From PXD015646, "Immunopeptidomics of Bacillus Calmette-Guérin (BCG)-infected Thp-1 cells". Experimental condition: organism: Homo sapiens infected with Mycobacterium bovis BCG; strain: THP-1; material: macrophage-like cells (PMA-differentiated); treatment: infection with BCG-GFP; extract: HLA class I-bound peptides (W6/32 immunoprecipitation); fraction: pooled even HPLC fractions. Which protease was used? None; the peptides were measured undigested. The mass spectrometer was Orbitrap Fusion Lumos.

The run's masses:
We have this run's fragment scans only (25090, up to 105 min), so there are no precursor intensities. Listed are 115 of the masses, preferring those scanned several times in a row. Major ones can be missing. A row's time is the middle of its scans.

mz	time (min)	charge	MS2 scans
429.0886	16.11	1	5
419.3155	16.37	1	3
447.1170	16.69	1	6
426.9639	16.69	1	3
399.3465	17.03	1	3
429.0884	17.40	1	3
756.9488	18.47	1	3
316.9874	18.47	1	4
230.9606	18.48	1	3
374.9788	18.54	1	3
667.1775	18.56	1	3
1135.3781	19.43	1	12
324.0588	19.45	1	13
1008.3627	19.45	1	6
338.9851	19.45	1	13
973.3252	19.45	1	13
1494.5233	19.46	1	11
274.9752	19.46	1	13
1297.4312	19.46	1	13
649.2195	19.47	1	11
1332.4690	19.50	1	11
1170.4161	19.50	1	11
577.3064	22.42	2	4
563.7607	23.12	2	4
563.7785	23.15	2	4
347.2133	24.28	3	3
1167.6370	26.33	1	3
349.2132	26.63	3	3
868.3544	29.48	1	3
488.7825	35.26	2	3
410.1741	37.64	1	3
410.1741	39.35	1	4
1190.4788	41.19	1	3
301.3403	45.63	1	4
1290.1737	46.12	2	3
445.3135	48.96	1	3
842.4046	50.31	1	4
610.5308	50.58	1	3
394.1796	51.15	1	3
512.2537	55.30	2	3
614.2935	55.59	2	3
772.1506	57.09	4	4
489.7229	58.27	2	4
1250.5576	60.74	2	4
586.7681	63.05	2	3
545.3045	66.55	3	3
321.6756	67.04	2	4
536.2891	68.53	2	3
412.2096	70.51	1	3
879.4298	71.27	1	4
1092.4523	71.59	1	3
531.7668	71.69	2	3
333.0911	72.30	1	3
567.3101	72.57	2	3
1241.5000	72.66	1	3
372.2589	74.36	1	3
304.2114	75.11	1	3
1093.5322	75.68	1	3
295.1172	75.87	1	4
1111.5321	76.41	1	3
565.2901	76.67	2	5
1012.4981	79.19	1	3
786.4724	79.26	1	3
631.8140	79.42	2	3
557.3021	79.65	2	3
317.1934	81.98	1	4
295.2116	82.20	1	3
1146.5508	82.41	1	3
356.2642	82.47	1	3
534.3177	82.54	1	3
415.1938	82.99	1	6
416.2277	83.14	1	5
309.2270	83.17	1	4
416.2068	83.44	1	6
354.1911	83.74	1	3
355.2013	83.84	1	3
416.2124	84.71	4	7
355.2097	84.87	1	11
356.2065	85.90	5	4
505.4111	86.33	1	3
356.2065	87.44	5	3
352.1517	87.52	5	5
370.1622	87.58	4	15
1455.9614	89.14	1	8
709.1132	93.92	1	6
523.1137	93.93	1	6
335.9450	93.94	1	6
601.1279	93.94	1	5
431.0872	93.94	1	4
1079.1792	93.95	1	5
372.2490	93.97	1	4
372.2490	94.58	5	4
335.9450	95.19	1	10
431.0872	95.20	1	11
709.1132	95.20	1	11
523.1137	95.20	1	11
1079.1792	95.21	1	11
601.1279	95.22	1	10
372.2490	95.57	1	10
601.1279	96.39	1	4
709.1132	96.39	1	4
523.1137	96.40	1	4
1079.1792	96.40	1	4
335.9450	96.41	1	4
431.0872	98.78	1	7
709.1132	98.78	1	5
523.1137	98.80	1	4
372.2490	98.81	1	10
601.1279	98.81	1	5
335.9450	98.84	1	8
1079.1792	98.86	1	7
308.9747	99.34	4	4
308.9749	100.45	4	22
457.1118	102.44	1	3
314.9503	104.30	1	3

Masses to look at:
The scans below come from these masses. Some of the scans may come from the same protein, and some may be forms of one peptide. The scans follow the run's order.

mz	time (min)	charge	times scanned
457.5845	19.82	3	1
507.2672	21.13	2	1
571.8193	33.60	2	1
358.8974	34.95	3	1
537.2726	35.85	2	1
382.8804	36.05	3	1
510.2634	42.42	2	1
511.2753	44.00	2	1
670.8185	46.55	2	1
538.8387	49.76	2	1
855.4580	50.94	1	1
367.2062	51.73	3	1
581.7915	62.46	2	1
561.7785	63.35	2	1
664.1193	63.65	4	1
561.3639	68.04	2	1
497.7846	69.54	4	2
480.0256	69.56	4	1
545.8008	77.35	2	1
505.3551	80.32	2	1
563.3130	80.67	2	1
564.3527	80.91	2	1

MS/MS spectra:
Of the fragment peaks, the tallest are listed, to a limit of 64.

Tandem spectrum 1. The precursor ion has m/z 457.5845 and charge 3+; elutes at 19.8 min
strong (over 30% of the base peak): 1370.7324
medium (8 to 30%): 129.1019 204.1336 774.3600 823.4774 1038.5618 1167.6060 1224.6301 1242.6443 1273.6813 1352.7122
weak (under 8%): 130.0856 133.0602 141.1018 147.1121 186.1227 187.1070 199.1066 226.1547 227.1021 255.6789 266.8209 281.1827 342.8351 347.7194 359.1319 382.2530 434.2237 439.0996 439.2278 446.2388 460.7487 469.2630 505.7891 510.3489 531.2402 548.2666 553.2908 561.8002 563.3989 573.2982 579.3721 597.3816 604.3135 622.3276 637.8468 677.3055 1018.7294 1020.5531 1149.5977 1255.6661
Peak identities: 147.1121 -> y(1) +K; 204.1336 -> y(2) +G; 434.2237 -> y(4) +TE; 548.2666 -> y(5) +N; 677.3055 -> y(6) +E; 774.3600 -> y(7) +P; 573.2982 -> y(10)++ +RKS; 1273.6813 -> y(11) +K; 226.1547 -> b(2) +PK; 382.2530 -> b(3) +R; 510.3489 -> b(4) +K; 255.6789 -> b(4)++; 597.3816 -> b(5) +S; 347.7194 -> b(6)++ +P; 823.4774 -> b(7) +E; 469.2630 -> b(8)++ +N; 1038.5618 -> b(9) +T; 1167.6060 -> b(10) +E; 1224.6301 -> b(11) +G; 129.1019 -> y(1)-H2O; 130.0856 -> y(1)-NH3; 186.1227 -> y(2)-H2O; 187.1070 -> y(2)-NH3; 531.2402 -> y(5)-NH3; 1255.6661 -> y(11)-H2O; 579.3721 -> b(5)-H2O; 460.7487 -> b(8)-NH3++; 1020.5531 -> b(9)-H2O; 1149.5977 -> b(10)-H2O; 1370.7324 -> parent; 199.1066 -> internal PE-CO; 227.1021 -> internal PE
Top hit: PKRKSPENTEGK - 0.99
Source protein: High mobility group nucleosome-binding domain-containing protein 3 (HMGN3, Q15651, Homo sapiens)

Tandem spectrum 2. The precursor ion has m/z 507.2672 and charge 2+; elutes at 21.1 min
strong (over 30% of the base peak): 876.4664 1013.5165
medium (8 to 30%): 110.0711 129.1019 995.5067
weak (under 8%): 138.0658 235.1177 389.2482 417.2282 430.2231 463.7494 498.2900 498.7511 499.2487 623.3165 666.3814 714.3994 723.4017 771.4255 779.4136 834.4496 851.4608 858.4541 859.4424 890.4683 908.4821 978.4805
Peak identities: 623.3165 -> y(6); 779.4136 -> y(7) +R; 876.4664 -> y(8) +P; 235.1177 -> b(2) +HP; 666.3814 -> b(5) +RKF; 723.4017 -> b(6) +G; 851.4608 -> b(7) +Q; 908.4821 -> b(8) +G; 858.4541 -> y(8)-H2O; 859.4424 -> y(8)-NH3; 430.2231 -> y(8)-NH3++; 417.2282 -> b(7)-H2O++; 890.4683 -> b(8)-H2O; 498.7511 -> parent-NH3++; 714.3994 -> internal PRKFGQ; 110.0711 -> imm H
Top hit: HPRKFGQGS - 0.99
Source protein: Small ribosomal subunit protein uS14 (RPS29, P62273, Homo sapiens)

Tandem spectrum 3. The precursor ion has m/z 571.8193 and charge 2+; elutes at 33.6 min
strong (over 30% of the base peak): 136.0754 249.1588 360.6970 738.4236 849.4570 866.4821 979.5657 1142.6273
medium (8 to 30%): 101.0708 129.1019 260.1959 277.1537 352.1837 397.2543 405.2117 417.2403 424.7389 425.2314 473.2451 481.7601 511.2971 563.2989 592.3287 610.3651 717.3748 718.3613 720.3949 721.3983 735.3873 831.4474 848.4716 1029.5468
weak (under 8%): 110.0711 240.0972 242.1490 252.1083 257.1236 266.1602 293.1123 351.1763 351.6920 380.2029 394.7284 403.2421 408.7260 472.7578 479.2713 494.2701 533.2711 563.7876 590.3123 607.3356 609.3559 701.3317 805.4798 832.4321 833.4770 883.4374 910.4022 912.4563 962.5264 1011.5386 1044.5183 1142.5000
Peak identities: 260.1959 -> y(2) +KL; 397.2543 -> y(3) +H; 511.2971 -> y(4) +N; 610.3651 -> y(5) +V; 738.4236 -> y(6) +Q; 866.4821 -> y(7) +Q; 979.5657 -> y(8) +L; 277.1537 -> b(2) +YL; 405.2117 -> b(3) +Q; 533.2711 -> b(4) +Q; 883.4374 -> b(7) +VNH; 1011.5386 -> b(8) +K; 494.2701 -> y(4)-NH3; 721.3983 -> y(6)-NH3; 849.4570 -> y(7)-NH3; 425.2314 -> y(7)-NH3++; 249.1588 -> a(2); 563.2989 -> parent-NH3++; 1142.6273 -> parent; 242.1490 -> internal LQ; 252.1083 -> internal NH; 257.1236 -> internal QQ; 266.1602 -> internal HK; 351.1763 -> internal VNH; 380.2029 -> internal NHK; 479.2713 -> internal VNHK; 101.0708 -> imm Q; 110.0711 -> imm H; 136.0754 -> imm Y
Top hit: YLQQVNHKL - 0.99
Source protein: Sterol regulatory element-binding protein 2 (SREBF2, Q12772, Homo sapiens)

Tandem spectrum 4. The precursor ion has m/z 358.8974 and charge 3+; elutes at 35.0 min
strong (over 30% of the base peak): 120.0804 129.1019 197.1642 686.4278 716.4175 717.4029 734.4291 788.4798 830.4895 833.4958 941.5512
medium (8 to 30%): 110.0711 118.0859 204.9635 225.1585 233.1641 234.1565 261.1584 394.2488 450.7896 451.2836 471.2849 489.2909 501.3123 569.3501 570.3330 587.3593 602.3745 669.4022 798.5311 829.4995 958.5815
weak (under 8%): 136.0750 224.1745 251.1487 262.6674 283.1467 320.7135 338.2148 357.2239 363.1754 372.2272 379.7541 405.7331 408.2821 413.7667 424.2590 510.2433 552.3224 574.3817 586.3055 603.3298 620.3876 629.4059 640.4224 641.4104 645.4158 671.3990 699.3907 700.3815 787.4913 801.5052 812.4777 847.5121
Peak identities: 118.0859 -> y(1) +V; 501.3123 -> y(4) +RLN; 629.4059 -> y(5) +K; 686.4278 -> y(6) +G; 833.4958 -> y(7) +F; 669.4022 -> y(6)-NH3; 224.1745 -> b(2)-H2O; 225.1585 -> b(2)-NH3; 372.2272 -> b(3)-NH3; 357.2239 -> b(6)-NH3++; 413.7667 -> b(7)-NH3++; 489.2909 -> internal FGKR; 120.0804 -> imm F
Top hit: KLFGKRLNV - 0.99
Source protein: Heterogeneous nuclear ribonucleoprotein L-like (HNRNPLL, Q8WVV9, Homo sapiens)

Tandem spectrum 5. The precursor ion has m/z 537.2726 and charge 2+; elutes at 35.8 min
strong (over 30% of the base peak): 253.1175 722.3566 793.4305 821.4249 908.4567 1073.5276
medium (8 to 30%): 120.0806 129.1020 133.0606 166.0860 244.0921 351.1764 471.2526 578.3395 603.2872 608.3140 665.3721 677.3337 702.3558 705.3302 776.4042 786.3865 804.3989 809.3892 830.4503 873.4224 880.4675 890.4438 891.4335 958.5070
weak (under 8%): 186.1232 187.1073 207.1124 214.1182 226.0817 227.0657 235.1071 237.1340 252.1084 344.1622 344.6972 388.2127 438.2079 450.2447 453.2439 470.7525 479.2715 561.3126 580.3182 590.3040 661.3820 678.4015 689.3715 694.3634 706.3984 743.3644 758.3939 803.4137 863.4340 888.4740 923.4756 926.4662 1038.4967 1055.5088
Peak identities: 166.0860 -> y(1) +F; 253.1175 -> y(2) +S; 603.2872 -> y(5) +HNV; 702.3558 -> y(6) +V; 830.4503 -> y(7) +K; 958.5070 -> y(8) +Q; 244.0921 -> b(2) +DQ; 471.2526 -> b(4) +KV; 608.3140 -> b(5) +H; 722.3566 -> b(6) +N; 821.4249 -> b(7) +V; 908.4567 -> b(8) +S; 235.1071 -> y(2)-H2O; 470.7525 -> y(8)-H2O++; 226.0817 -> b(2)-H2O; 227.0657 -> b(2)-NH3; 453.2439 -> b(4)-H2O; 590.3040 -> b(5)-H2O; 705.3302 -> b(6)-NH3; 803.4137 -> b(7)-H2O; 804.3989 -> b(7)-NH3; 890.4438 -> b(8)-H2O; 891.4335 -> b(8)-NH3; 580.3182 -> a(5); 694.3634 -> a(6); 793.4305 -> a(7); 880.4675 -> a(8); 186.1232 -> internal NV-CO; 187.1073 -> internal VS; 214.1182 -> internal NV; 237.1340 -> internal VH; 252.1084 -> internal HN; 351.1764 -> internal VHN; 438.2079 -> internal HNVS; 450.2447 -> internal VHNV; 479.2715 -> internal KVHN; 120.0806 -> imm F
Top hit: DQKVHNVSF - 0.99
Source protein: Beta-parvin (PARVB, Q9HBI1, Homo sapiens)

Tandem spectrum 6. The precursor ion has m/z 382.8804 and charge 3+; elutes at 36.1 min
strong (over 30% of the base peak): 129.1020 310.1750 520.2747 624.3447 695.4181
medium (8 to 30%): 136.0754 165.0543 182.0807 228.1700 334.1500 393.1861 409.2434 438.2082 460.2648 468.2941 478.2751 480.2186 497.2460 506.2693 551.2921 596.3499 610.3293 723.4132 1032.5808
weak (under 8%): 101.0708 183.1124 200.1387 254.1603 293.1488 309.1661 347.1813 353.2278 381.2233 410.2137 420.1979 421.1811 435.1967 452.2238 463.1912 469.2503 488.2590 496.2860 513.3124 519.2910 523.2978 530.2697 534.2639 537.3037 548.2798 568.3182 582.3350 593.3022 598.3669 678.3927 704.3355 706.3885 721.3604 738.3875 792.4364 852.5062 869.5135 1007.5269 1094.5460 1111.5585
Peak identities: 182.0807 -> y(1) +Y; 310.1750 -> y(2) +K; 409.2434 -> y(3) +V; 537.3037 -> y(4) +Q; 1032.5808 -> y(8); 497.2460 -> b(4); 610.3293 -> b(5) +L; 738.3875 -> b(6) +Q; 293.1488 -> y(2)-NH3; 519.2910 -> y(4)-H2O; 520.2747 -> y(4)-NH3; 480.2186 -> b(4)-NH3; 593.3022 -> b(5)-NH3; 721.3604 -> b(6)-NH3; 469.2503 -> a(4); 582.3350 -> a(5); 496.2860 -> internal PREL; 624.3447 -> internal PRELQ; 723.4132 -> internal PRELQV; 101.0708 -> imm Q; 136.0754 -> imm Y
Top hit: NPRELQVKY - 0.99
Source protein: Modulator of apoptosis 1 (MOAP1, Q96BY2, Homo sapiens)

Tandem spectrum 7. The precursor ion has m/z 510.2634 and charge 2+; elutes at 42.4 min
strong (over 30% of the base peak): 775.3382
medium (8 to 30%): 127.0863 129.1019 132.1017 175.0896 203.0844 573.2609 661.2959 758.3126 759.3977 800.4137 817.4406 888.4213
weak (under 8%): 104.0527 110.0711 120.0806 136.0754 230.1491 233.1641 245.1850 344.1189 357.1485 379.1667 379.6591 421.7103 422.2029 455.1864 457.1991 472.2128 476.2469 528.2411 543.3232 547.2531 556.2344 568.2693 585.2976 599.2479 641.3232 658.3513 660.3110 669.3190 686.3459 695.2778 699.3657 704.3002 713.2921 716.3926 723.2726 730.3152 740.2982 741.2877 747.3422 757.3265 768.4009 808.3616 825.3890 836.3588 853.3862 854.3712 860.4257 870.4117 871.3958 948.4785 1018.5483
Peak identities: 132.1017 -> y(1) +L; 245.1850 -> y(2) +L; 716.3926 -> y(6); 817.4406 -> y(7) +T; 948.4785 -> y(8) +M; 203.0844 -> b(2) +AM; 547.2531 -> b(5) +TKD; 661.2959 -> b(6) +N; 775.3382 -> b(7) +N; 888.4213 -> b(8) +L; 699.3657 -> y(6)-NH3; 800.4137 -> y(7)-NH3; 757.3265 -> b(7)-H2O; 758.3126 -> b(7)-NH3; 379.1667 -> b(7)-H2O++; 379.6591 -> b(7)-NH3++; 870.4117 -> b(8)-H2O; 871.3958 -> b(8)-NH3; 175.0896 -> a(2); 747.3422 -> a(7); 860.4257 -> a(8); 230.1491 -> internal TK; 344.1189 -> internal DNN; 472.2128 -> internal KDNN; 104.0527 -> imm M
Top hit: AMTKDNNLL - 0.99
Source protein: Heat shock cognate 71 kDa protein (HSPA8, P11142, Homo sapiens) (or a close relative)

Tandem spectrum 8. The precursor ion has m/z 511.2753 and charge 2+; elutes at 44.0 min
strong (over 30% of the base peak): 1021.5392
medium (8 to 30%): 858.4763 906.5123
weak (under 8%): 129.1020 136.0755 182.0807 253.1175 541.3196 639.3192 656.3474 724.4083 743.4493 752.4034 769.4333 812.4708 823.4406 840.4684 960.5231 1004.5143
Peak identities: 182.0807 -> y(1) +Y; 253.1175 -> y(2) +A; 906.5123 -> y(7); 541.3196 -> b(4); 656.3474 -> b(5) +D; 769.4333 -> b(6) +I; 840.4684 -> b(7) +A; 639.3192 -> b(5)-NH3; 752.4034 -> b(6)-NH3; 823.4406 -> b(7)-NH3; 812.4708 -> a(7); 1021.5392 -> parent; 136.0755 -> imm Y
Top hit: DLRRDIAY - 0.99
Source protein: General transcription factor 3C polypeptide 3 (GTF3C3, Q9Y5Q9, Homo sapiens)

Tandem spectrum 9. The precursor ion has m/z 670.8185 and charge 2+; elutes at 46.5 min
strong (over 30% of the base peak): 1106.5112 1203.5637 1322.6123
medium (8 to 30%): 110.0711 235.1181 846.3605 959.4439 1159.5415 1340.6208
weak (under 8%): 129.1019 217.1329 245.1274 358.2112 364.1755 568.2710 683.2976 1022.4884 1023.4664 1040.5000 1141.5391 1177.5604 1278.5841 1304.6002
Peak identities: 568.2710 -> y(4); 683.2976 -> y(5) +D; 846.3605 -> y(6) +Y; 959.4439 -> y(7) +L; 1106.5112 -> y(8) +F; 1203.5637 -> y(9) +P; 235.1181 -> b(2) +HP; 1159.5415 -> b(9); 364.1755 -> b(3)-H2O; 1040.5000 -> b(8)-H2O; 1141.5391 -> b(9)-H2O; 1340.6208 -> parent; 217.1329 -> internal PF-CO; 245.1274 -> internal PF; 358.2112 -> internal PFL; 110.0711 -> imm H
Top hit: HPFLYDRETY - 0.99
Source protein: Structural maintenance of chromosomes flexible hinge domain-containing protein 1 (SMCHD1, A6NHR9, Homo sapiens)

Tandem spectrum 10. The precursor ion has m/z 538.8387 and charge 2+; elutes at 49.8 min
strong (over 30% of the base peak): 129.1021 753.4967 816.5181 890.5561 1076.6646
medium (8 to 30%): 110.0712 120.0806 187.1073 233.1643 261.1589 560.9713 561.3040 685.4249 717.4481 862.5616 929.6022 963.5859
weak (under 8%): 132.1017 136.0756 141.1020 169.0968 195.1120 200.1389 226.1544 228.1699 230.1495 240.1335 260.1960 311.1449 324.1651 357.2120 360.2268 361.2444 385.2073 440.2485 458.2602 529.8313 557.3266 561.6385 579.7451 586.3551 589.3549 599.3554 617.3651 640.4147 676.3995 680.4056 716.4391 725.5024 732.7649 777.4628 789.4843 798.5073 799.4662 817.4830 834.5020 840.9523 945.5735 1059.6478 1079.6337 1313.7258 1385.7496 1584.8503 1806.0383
Peak identities: 132.1017 -> y(1) +L; 260.1960 -> y(2) +K; 361.2444 -> y(3) +T; 589.3549 -> y(5) +EV; 717.4481 -> y(6) +K; 816.5181 -> y(7) +V; 929.6022 -> y(8) +L; 261.1589 -> b(2) +FL; 360.2268 -> b(3) +V; 617.3651 -> b(5) +KE; 716.4391 -> b(6) +V; 817.4830 -> b(7) +T; 945.5735 -> b(8) +K; 798.5073 -> y(7)-H2O; 599.3554 -> b(5)-H2O; 799.4662 -> b(7)-H2O; 233.1643 -> a(2); 789.4843 -> a(7); 529.8313 -> parent-H2O++; 1076.6646 -> parent; 357.2120 -> internal VKE; 458.2602 -> internal KEVT; 120.0806 -> imm F
Top hit: FLVKEVTKL - 0.99
Source protein: Prosaposin (PSAP, P07602, Homo sapiens)

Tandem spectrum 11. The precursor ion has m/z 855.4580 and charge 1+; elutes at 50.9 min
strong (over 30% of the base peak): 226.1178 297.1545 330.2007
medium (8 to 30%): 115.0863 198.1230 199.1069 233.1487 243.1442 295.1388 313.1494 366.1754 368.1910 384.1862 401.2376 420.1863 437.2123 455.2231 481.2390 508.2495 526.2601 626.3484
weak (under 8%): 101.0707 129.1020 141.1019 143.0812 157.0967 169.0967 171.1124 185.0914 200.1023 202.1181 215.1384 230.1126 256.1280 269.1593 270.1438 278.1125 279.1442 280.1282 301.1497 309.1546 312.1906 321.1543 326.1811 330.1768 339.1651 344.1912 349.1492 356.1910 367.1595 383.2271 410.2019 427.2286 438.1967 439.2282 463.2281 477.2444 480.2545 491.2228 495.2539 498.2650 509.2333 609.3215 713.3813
Peak identities: 233.1487 -> y(2) +TL; 330.2007 -> y(3) +P; 401.2376 -> y(4) +A; 626.3484 -> y(6) +PQ; 713.3813 -> y(7) +S; 143.0812 -> b(2) +AA; 230.1126 -> b(3) +S; 455.2231 -> b(5) +PQ; 526.2601 -> b(6) +A; 215.1384 -> y(2)-H2O; 312.1906 -> y(3)-H2O; 383.2271 -> y(4)-H2O; 609.3215 -> y(6)-NH3; 309.1546 -> b(4)-H2O; 437.2123 -> b(5)-H2O; 438.1967 -> b(5)-NH3; 508.2495 -> b(6)-H2O; 509.2333 -> b(6)-NH3; 115.0863 -> a(2); 202.1181 -> a(3); 427.2286 -> a(5); 498.2650 -> a(6); 256.1280 -> internal ASP; 270.1438 -> internal APT; 295.1388 -> internal SPQ-H2O; 297.1545 -> internal PQA; 313.1494 -> internal SPQ; 384.1862 -> internal ASPQ; 495.2539 -> internal PQAPT; 101.0707 -> imm Q
Top hit: AASPQAPTL - 0.65 / ASAPGAAPLT - 0.35
More than one sequence is compatible with the scan.
Source protein: Sterol regulatory element-binding protein 2 (SREBF2, Q12772, Homo sapiens), if the peptide is right

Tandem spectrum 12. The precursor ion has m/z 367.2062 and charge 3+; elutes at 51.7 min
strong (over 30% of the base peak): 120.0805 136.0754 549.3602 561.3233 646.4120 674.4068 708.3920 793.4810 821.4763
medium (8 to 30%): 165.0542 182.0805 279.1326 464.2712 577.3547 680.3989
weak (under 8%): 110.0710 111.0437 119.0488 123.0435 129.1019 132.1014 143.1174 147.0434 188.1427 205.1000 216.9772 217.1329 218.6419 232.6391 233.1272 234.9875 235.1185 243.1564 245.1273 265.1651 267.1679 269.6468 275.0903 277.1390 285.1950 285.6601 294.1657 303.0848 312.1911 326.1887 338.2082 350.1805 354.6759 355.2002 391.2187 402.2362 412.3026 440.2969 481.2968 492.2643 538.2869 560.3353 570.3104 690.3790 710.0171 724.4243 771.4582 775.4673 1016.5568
Peak identities: 182.0805 -> y(1) +Y; 279.1326 -> y(2) +P; 245.1273 -> b(2) +FP; 538.2869 -> b(4) +HR; 269.6468 -> b(4)++; 326.1887 -> b(5)++ +L; 708.3920 -> b(6) +G; 821.4763 -> b(7) +L; 690.3790 -> b(6)-H2O; 402.2362 -> b(7)-H2O++; 217.1329 -> a(2); 680.3989 -> a(6); 793.4810 -> a(7); 391.2187 -> internal PHR; 440.2969 -> internal RLGL; 464.2712 -> internal HRLG; 561.3233 -> internal PHRLG; 674.4068 -> internal PHRLGL; 110.0710 -> imm H; 120.0805 -> imm F; 136.0754 -> imm Y
Top hit: FPHRLGLPY - 0.99
Source protein: RNA exonuclease 1 homolog (REXO1, Q8N1G1, Homo sapiens)

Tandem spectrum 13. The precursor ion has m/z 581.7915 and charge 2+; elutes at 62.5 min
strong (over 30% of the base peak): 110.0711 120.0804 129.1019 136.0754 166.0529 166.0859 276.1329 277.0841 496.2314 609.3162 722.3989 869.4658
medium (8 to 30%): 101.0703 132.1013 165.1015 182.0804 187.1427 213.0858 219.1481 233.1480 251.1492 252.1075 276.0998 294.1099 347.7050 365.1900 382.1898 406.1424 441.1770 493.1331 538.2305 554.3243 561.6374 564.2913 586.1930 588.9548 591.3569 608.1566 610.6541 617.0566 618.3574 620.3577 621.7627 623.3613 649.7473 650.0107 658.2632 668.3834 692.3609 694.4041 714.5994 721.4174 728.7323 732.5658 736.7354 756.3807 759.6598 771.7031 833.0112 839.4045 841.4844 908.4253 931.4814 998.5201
Peak identities: 166.0529 -> y(1) +M[+15.9949]; 294.1099 -> y(2) +Q; 441.1770 -> y(3) +F; 382.1898 -> b(3) +IMH; 496.2314 -> b(4) +N; 609.3162 -> b(5) +L; 722.3989 -> b(6) +I; 869.4658 -> b(7) +F; 276.0998 -> y(2)-H2O; 277.0841 -> y(2)-NH3; 694.4041 -> a(6); 252.1075 -> internal HN; 276.1329 -> internal FQ; 365.1900 -> internal HNL; 101.0703 -> imm Q; 110.0711 -> imm H; 120.0804 -> imm F
Top hit: IMHNLIFQM[+15.9949] - 0.99
Source protein: Structural maintenance of chromosomes flexible hinge domain-containing protein 1 (SMCHD1, A6NHR9, Homo sapiens)

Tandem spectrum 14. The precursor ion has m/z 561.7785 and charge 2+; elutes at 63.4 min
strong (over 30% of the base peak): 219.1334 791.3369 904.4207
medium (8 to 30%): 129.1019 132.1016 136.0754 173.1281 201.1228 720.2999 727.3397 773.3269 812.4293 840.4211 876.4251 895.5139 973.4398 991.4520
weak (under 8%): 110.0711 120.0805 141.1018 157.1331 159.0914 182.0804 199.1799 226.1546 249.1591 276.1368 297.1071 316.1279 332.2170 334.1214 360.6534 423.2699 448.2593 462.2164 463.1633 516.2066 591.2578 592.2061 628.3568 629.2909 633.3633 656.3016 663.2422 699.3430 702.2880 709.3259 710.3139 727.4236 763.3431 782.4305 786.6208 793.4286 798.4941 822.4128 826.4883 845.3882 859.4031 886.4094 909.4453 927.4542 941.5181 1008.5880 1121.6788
Peak identities: 132.1016 -> y(1) +L; 219.1334 -> y(2) +S; 332.2170 -> y(3) +I; 276.1368 -> b(2) +KM[+15.9949]; 462.2164 -> b(3) +W; 591.2578 -> b(4) +E; 720.2999 -> b(5) +E; 360.6534 -> b(5)++; 791.3369 -> b(6) +A; 904.4207 -> b(7) +I; 991.4520 -> b(8) +S; 201.1228 -> y(2)-H2O; 656.3016 -> b(5)-CH4SO; 702.2880 -> b(5)-H2O; 727.3397 -> b(6)-CH4SO; 773.3269 -> b(6)-H2O; 840.4211 -> b(7)-CH4SO; 886.4094 -> b(7)-H2O; 927.4542 -> b(8)-CH4SO; 973.4398 -> b(8)-H2O; 763.3431 -> a(6); 876.4251 -> a(7); 316.1279 -> internal WE; 334.1214 -> internal M[+15.9949]W; 463.1633 -> internal M[+15.9949]WE; 516.2066 -> internal WEEA; 592.2061 -> internal M[+15.9949]WEE; 159.0914 -> imm W
Top hit: KM[+15.9949]WEEAISL - 0.99
Source protein: Dedicator of cytokinesis protein 2 (DOCK2, Q92608, Homo sapiens)

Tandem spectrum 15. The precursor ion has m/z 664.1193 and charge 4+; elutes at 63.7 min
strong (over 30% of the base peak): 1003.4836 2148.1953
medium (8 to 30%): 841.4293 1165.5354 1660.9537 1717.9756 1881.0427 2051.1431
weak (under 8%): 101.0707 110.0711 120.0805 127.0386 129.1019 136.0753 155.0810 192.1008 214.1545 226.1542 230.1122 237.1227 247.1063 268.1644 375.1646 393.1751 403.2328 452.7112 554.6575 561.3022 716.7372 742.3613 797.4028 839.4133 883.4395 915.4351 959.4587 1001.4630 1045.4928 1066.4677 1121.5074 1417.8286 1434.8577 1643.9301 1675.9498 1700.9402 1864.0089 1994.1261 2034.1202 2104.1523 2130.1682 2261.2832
Peak identities: 1434.8577 -> y(13); 1660.9537 -> y(15) +PE; 1717.9756 -> y(16) +G; 1881.0427 -> y(17) +Y; 1994.1261 -> y(18) +L; 2051.1431 -> y(19) +G; 2148.1953 -> y(20) +P; 716.7372 -> y(20)+++; 2261.2832 -> y(21) +I; 393.1751 -> b(3) +YTQ; 1417.8286 -> y(13)-NH3; 1643.9301 -> y(15)-NH3; 1700.9402 -> y(16)-NH3; 1864.0089 -> y(17)-NH3; 2034.1202 -> y(19)-NH3; 2130.1682 -> y(20)-H2O; 247.1063 -> b(2)-H2O; 375.1646 -> b(3)-H2O; 237.1227 -> a(2); 155.0810 -> internal PG; 230.1122 -> internal TQ; 268.1644 -> internal IPG; 101.0707 -> imm Q; 136.0753 -> imm Y
Top hit: YTQIPGLYGPEGILPARRTLRPQG - 0.90
Source protein: Lipase maturation factor 2 (LMF2, Q9BU23, Homo sapiens)

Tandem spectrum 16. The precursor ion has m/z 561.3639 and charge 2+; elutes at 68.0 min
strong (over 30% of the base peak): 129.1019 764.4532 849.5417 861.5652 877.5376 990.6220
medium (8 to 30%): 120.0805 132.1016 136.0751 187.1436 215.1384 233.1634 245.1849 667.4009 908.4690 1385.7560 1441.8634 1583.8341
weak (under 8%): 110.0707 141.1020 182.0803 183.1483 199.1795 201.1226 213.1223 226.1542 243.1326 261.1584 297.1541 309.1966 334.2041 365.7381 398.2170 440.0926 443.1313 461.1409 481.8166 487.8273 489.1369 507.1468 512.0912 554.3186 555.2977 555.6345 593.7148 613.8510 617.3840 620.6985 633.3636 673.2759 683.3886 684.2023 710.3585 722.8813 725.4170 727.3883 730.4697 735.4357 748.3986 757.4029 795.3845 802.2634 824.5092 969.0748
Peak identities: 132.1016 -> y(1) +L; 245.1849 -> y(2) +L; 861.5652 -> y(7); 487.8273 -> y(8)++ +L; 261.1584 -> b(2) +FL; 398.2170 -> b(3) +H; 554.3186 -> b(4) +R; 667.4009 -> b(5) +L; 334.2041 -> b(5)++; 764.4532 -> b(6) +P; 877.5376 -> b(7) +I; 990.6220 -> b(8) +L; 233.1634 -> a(2); 849.5417 -> a(7); 110.0707 -> imm H; 120.0805 -> imm F
Top hit: FLHRLPILL - 0.99
Source protein: AP-4 complex accessory subunit Tepsin (TEPSIN, Q96N21, Homo sapiens)

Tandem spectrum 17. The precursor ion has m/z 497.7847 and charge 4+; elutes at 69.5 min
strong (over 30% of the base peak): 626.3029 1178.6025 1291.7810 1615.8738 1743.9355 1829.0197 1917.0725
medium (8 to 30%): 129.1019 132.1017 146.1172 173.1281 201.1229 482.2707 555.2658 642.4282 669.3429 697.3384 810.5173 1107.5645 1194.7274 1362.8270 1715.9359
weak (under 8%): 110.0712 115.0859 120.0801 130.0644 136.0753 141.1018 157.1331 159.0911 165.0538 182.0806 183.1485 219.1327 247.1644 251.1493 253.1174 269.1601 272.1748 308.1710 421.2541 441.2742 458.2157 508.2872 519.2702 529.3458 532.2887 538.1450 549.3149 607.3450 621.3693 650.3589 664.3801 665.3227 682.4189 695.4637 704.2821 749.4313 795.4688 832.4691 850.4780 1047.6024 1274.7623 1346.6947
Peak identities: 132.1017 -> y(1) +L; 529.3458 -> y(4) +RQL; 642.4282 -> y(5) +L; 810.5173 -> y(7) +PA; 1194.7274 -> y(10) +LRD; 1291.7810 -> y(11) +P; 1362.8270 -> y(12) +A; 832.4691 -> y(14)++ +WD; 607.3450 -> y(15)+++ +R; 1917.0725 -> y(16) +P; 626.3029 -> b(5); 697.3384 -> b(6) +A; 532.2887 -> b(9)++ +PLR; 1178.6025 -> b(10) +D; 1346.6947 -> b(12) +PA; 1615.8738 -> b(14) +LR; 1743.9355 -> b(15) +Q; 1274.7623 -> y(11)-NH3; 308.1710 -> b(3)-NH3; 141.1018 -> a(2); 669.3429 -> a(6); 1715.9359 -> a(15); 458.2157 -> internal RWD; 482.2707 -> internal PLRD; 555.2658 -> internal PRWD; 650.3589 -> internal PLRDPA; 159.0911 -> imm W
Top hit: APRWDAPLRDPALRQLL - 0.99
Source protein: Progranulin (GRN, P28799, Homo sapiens)

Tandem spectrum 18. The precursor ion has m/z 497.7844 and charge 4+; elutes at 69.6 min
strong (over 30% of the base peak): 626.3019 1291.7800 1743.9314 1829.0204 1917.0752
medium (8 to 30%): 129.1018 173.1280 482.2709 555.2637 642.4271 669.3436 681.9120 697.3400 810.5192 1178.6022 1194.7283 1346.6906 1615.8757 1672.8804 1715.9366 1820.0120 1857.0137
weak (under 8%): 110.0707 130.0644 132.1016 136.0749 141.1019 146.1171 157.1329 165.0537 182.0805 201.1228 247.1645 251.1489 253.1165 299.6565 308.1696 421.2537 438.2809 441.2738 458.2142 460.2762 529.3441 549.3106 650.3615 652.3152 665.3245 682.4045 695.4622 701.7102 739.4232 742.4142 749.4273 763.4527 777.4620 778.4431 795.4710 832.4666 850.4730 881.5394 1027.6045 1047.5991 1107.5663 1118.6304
The same precursor as scan 17 and at about the same time. Shared peaks include that scan's y(1), y(4), y(5), y(7), y(10), y(11), y(14)++ and y(16).
Peak identities: 132.1016 -> y(1) +L; 529.3441 -> y(4) +RQL; 642.4271 -> y(5) +L; 810.5192 -> y(7) +PA; 1194.7283 -> y(10) +LRD; 1291.7800 -> y(11) +P; 681.9120 -> y(12)++ +A; 739.4232 -> y(13)++ +D; 832.4666 -> y(14)++ +W; 1820.0120 -> y(15) +R; 1917.0752 -> y(16) +P; 626.3019 -> b(5); 697.3400 -> b(6) +A; 1178.6022 -> b(10); 1346.6906 -> b(12) +PA; 1615.8757 -> b(14) +LR; 1743.9314 -> b(15) +Q; 1857.0137 -> b(16) +L; 308.1696 -> b(3)-NH3; 141.1019 -> a(2); 669.3436 -> a(6); 1715.9366 -> a(15); 1829.0204 -> a(16); 438.2809 -> internal APLR; 458.2142 -> internal RWD; 482.2709 -> internal PLRD; 555.2637 -> internal PRWD; 650.3615 -> internal PLRDPA
Top hit: APRWDAPLRDPALRQLL - 0.99
Source protein: Progranulin (GRN, P28799, Homo sapiens)

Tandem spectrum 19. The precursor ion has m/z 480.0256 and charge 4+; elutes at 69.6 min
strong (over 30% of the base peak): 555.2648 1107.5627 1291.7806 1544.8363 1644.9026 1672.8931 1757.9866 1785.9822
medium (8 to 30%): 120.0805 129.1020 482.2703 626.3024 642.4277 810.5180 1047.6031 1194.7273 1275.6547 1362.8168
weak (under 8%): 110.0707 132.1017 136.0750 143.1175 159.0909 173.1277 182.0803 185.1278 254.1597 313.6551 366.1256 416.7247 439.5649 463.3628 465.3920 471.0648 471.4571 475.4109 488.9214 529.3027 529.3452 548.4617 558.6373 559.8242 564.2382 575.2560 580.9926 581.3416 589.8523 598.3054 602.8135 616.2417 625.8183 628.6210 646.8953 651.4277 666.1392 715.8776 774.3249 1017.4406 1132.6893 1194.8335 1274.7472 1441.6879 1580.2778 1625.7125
Relative to scan 18, the neutral mass is about 71.04 Da lighter. Recurring here: that scan's y(1), y(4), y(5), y(7), y(10) and y(11). Shifted by that mass: that scan's b(5) to 555.2648 (b(4) here), b(6) to 626.3024 (b(5) here), b(10) to 1107.5627 (b(9) here), b(12) to 1275.6547 (b(11) here), b(14) to 1544.8363 (b(13) here).
Peak identities: 132.1017 -> y(1) +L; 529.3452 -> y(4) +RQL; 642.4277 -> y(5) +L; 810.5180 -> y(7) +PA; 1194.7273 -> y(10) +LRD; 1291.7806 -> y(11) +P; 1362.8168 -> y(12) +A; 254.1597 -> b(2) +PR; 555.2648 -> b(4) +WD; 626.3024 -> b(5) +A; 313.6551 -> b(5)++; 1107.5627 -> b(9); 602.8135 -> b(10)++ +P; 1275.6547 -> b(11) +A; 1544.8363 -> b(13) +LR; 1672.8931 -> b(14) +Q; 1785.9822 -> b(15) +L; 1274.7472 -> y(11)-NH3; 598.3054 -> a(5); 1644.9026 -> a(14); 1757.9866 -> a(15); 185.1278 -> internal AL; 482.2703 -> internal PLRD; 159.0909 -> imm W
Top hit: PRWDAPLRDPALRQLL - 0.99
Source protein: Progranulin (GRN, P28799, Homo sapiens)

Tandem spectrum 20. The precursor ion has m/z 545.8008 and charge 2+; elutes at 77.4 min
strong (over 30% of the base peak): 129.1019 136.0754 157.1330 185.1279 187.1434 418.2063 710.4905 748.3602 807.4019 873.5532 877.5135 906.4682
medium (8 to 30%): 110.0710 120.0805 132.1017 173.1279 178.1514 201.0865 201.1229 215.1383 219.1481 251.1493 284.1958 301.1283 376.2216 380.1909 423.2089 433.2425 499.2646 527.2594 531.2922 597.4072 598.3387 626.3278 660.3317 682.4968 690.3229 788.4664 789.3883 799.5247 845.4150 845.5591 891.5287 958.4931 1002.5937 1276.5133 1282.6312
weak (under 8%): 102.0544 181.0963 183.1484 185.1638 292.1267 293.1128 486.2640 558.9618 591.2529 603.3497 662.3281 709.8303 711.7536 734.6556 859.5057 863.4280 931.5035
Peak identities: 418.2063 -> y(3) +HYV; 531.2922 -> y(4) +L; 660.3317 -> y(5) +E; 807.4019 -> y(6) +F; 906.4682 -> y(7) +V; 185.1279 -> b(2) +AL; 284.1958 -> b(3) +V; 789.3883 -> y(6)-H2O; 157.1330 -> a(2); 380.1909 -> internal ELH; 527.2594 -> internal FELH; 102.0544 -> imm E; 110.0710 -> imm H; 120.0805 -> imm F; 136.0754 -> imm Y
Top hit: ALVFELHYV - 0.99
Source protein: WD repeat- and FYVE domain-containing protein 4 (WDFY4, Q6ZS81, Homo sapiens)

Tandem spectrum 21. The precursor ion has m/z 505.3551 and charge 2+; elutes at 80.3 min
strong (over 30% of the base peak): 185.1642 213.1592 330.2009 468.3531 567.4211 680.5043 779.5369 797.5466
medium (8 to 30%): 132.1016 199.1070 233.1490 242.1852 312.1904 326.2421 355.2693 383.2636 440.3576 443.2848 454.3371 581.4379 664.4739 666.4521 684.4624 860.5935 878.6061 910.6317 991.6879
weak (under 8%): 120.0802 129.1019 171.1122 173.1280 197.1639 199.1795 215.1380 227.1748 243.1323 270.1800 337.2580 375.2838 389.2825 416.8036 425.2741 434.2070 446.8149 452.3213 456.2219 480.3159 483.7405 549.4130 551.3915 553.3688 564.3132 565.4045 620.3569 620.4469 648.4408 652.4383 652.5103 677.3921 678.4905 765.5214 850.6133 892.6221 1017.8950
Peak identities: 132.1016 -> y(1) +L; 233.1490 -> y(2) +T; 330.2009 -> y(3) +P; 443.2848 -> y(4) +L; 684.4624 -> y(6) +KI; 797.5466 -> y(7) +L; 910.6317 -> y(8) +I; 213.1592 -> b(2) +VI; 326.2421 -> b(3) +L; 454.3371 -> b(4) +K; 567.4211 -> b(5) +I; 680.5043 -> b(6) +L; 389.2825 -> b(7)++ +P; 878.6061 -> b(8) +T; 215.1380 -> y(2)-H2O; 312.1904 -> y(3)-H2O; 425.2741 -> y(4)-H2O; 666.4521 -> y(6)-H2O; 779.5369 -> y(7)-H2O; 892.6221 -> y(8)-H2O; 446.8149 -> y(8)-H2O++; 549.4130 -> b(5)-H2O; 860.5935 -> b(8)-H2O; 185.1642 -> a(2); 652.5103 -> a(6); 850.6133 -> a(8); 171.1122 -> internal PT-CO; 199.1070 -> internal PT; 199.1795 -> internal IL-CO; 227.1748 -> internal IL; 242.1852 -> internal LK; 355.2693 -> internal ILK; 452.3213 -> internal KILP; 468.3531 -> internal ILKI
Top hit: VILKILPTL - 0.99
Source protein: Interleukin enhancer-binding factor 2 (ILF2, Q12905, Homo sapiens)

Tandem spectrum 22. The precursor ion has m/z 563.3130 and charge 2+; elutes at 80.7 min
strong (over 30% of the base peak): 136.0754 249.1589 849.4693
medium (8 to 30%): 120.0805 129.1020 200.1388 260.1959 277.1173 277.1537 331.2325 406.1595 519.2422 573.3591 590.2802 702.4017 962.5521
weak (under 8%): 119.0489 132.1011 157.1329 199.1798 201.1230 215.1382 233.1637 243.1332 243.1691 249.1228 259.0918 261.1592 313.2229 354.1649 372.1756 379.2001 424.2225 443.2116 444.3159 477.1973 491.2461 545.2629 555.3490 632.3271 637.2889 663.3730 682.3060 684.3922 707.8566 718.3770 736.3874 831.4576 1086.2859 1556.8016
Peak identities: 132.1011 -> y(1) +I; 260.1959 -> y(2) +K; 331.2325 -> y(3) +A; 444.3159 -> y(4) +I; 573.3591 -> y(5) +E; 702.4017 -> y(6) +E; 849.4693 -> y(7) +F; 962.5521 -> y(8) +L; 277.1537 -> b(2) +YL; 424.2225 -> b(3) +F; 682.3060 -> b(5) +EE; 243.1691 -> y(2)-NH3; 313.2229 -> y(3)-H2O; 555.3490 -> y(5)-H2O; 684.3922 -> y(6)-H2O; 831.4576 -> y(7)-H2O; 249.1589 -> a(2); 200.1388 -> internal AK; 215.1382 -> internal EI-CO; 233.1637 -> internal LF-CO; 243.1332 -> internal EI; 249.1228 -> internal FE-CO; 259.0918 -> internal EE; 261.1592 -> internal LF; 277.1173 -> internal FE; 354.1649 -> internal EEI-H2O; 372.1756 -> internal EEI; 406.1595 -> internal FEE; 443.2116 -> internal EEIA; 519.2422 -> internal LFEE; 120.0805 -> imm F; 136.0754 -> imm Y
Top hit: YLFEEIAKI - 0.99
Source protein: AP-4 complex accessory subunit Tepsin (TEPSIN, Q96N21, Homo sapiens)

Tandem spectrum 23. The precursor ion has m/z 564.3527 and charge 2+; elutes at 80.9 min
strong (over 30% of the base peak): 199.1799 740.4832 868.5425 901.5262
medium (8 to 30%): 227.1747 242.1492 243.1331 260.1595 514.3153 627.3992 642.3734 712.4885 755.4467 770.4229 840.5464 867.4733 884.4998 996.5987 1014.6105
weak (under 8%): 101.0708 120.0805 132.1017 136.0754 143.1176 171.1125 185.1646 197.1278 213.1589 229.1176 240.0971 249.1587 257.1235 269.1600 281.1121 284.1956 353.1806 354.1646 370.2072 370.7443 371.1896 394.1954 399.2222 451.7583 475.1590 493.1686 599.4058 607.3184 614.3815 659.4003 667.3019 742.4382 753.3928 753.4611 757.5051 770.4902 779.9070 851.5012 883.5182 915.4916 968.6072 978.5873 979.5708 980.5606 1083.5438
Peak identities: 132.1017 -> y(1) +L; 260.1595 -> y(2) +Q; 614.3815 -> y(5) +LLQ; 770.4902 -> y(6) +R; 901.5262 -> y(7) +M; 1014.6105 -> y(8) +L; 227.1747 -> b(2) +LL; 514.3153 -> b(4) +MR; 627.3992 -> b(5) +L; 740.4832 -> b(6) +L; 370.7443 -> b(6)++; 868.5425 -> b(7) +Q; 996.5987 -> b(8) +Q; 242.1492 -> y(2)-H2O; 243.1331 -> y(2)-NH3; 370.2072 -> y(3)-H2O; 371.1896 -> y(3)-NH3; 753.4611 -> y(6)-NH3; 884.4998 -> y(7)-NH3; 978.5873 -> b(8)-H2O; 979.5708 -> b(8)-NH3; 199.1799 -> a(2); 599.4058 -> a(5); 712.4885 -> a(6); 840.5464 -> a(7); 968.6072 -> a(8); 257.1235 -> internal QQ; 101.0708 -> imm Q
Top hit: LLMRLLQQL - 0.99
Source protein: Solute carrier family 2, facilitated glucose transporter member 6 (SLC2A6, Q9UGQ3, Homo sapiens)

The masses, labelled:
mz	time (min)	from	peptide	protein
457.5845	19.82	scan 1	PKRKSPENTEGK	HMGN3
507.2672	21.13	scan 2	HPRKFGQGS	RPS29
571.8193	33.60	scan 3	YLQQVNHKL	SREBF2
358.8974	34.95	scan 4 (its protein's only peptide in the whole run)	KLFGKRLNV	HNRNPLL (rests on one peptide)
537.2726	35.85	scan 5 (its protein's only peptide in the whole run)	DQKVHNVSF	PARVB (rests on one peptide)
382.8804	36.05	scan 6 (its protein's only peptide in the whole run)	NPRELQVKY	MOAP1 (rests on one peptide)
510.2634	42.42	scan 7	AMTKDNNLL	HSPA8 (or a close relative)
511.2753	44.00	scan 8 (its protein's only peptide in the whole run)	DLRRDIAY	GTF3C3 (rests on one peptide)
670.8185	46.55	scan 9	HPFLYDRETY	SMCHD1
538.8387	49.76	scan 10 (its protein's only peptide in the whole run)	FLVKEVTKL	PSAP (rests on one peptide)
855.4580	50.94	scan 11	AASPQAPTL (uncertain)	SREBF2, if the peptide is right
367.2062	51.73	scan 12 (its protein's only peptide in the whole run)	FPHRLGLPY	REXO1 (rests on one peptide)
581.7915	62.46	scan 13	IMHNLIFQM[+15.9949]	SMCHD1
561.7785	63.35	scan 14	KM[+15.9949]WEEAISL	DOCK2
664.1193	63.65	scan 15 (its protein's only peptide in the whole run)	YTQIPGLYGPEGILPARRTLRPQG	LMF2 (rests on one peptide)
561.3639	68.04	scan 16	FLHRLPILL	TEPSIN
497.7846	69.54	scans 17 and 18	APRWDAPLRDPALRQLL	GRN
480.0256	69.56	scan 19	PRWDAPLRDPALRQLL	GRN
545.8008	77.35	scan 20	ALVFELHYV	WDFY4
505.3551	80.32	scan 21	VILKILPTL	ILF2
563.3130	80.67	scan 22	YLFEEIAKI	TEPSIN
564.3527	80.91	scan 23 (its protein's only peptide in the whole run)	LLMRLLQQL	SLC2A6 (rests on one peptide)

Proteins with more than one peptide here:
- Scans 9 and 13: 2 peptides of Structural maintenance of chromosomes flexible hinge domain-containing protein 1 (SMCHD1, A6NHR9, Homo sapiens). These scans cover residues 430-439 and 1065-1073 of its 2005 residues.
- Scans 16 and 22: 2 peptides of AP-4 complex accessory subunit Tepsin (TEPSIN, Q96N21, Homo sapiens). These scans cover residues 13-21 and 34-42 of its 525 residues.
- Scans 17, 18 and 19: 2 peptides of Progranulin (GRN, P28799, Homo sapiens). These scans cover residues 577-593 of its 593 residues.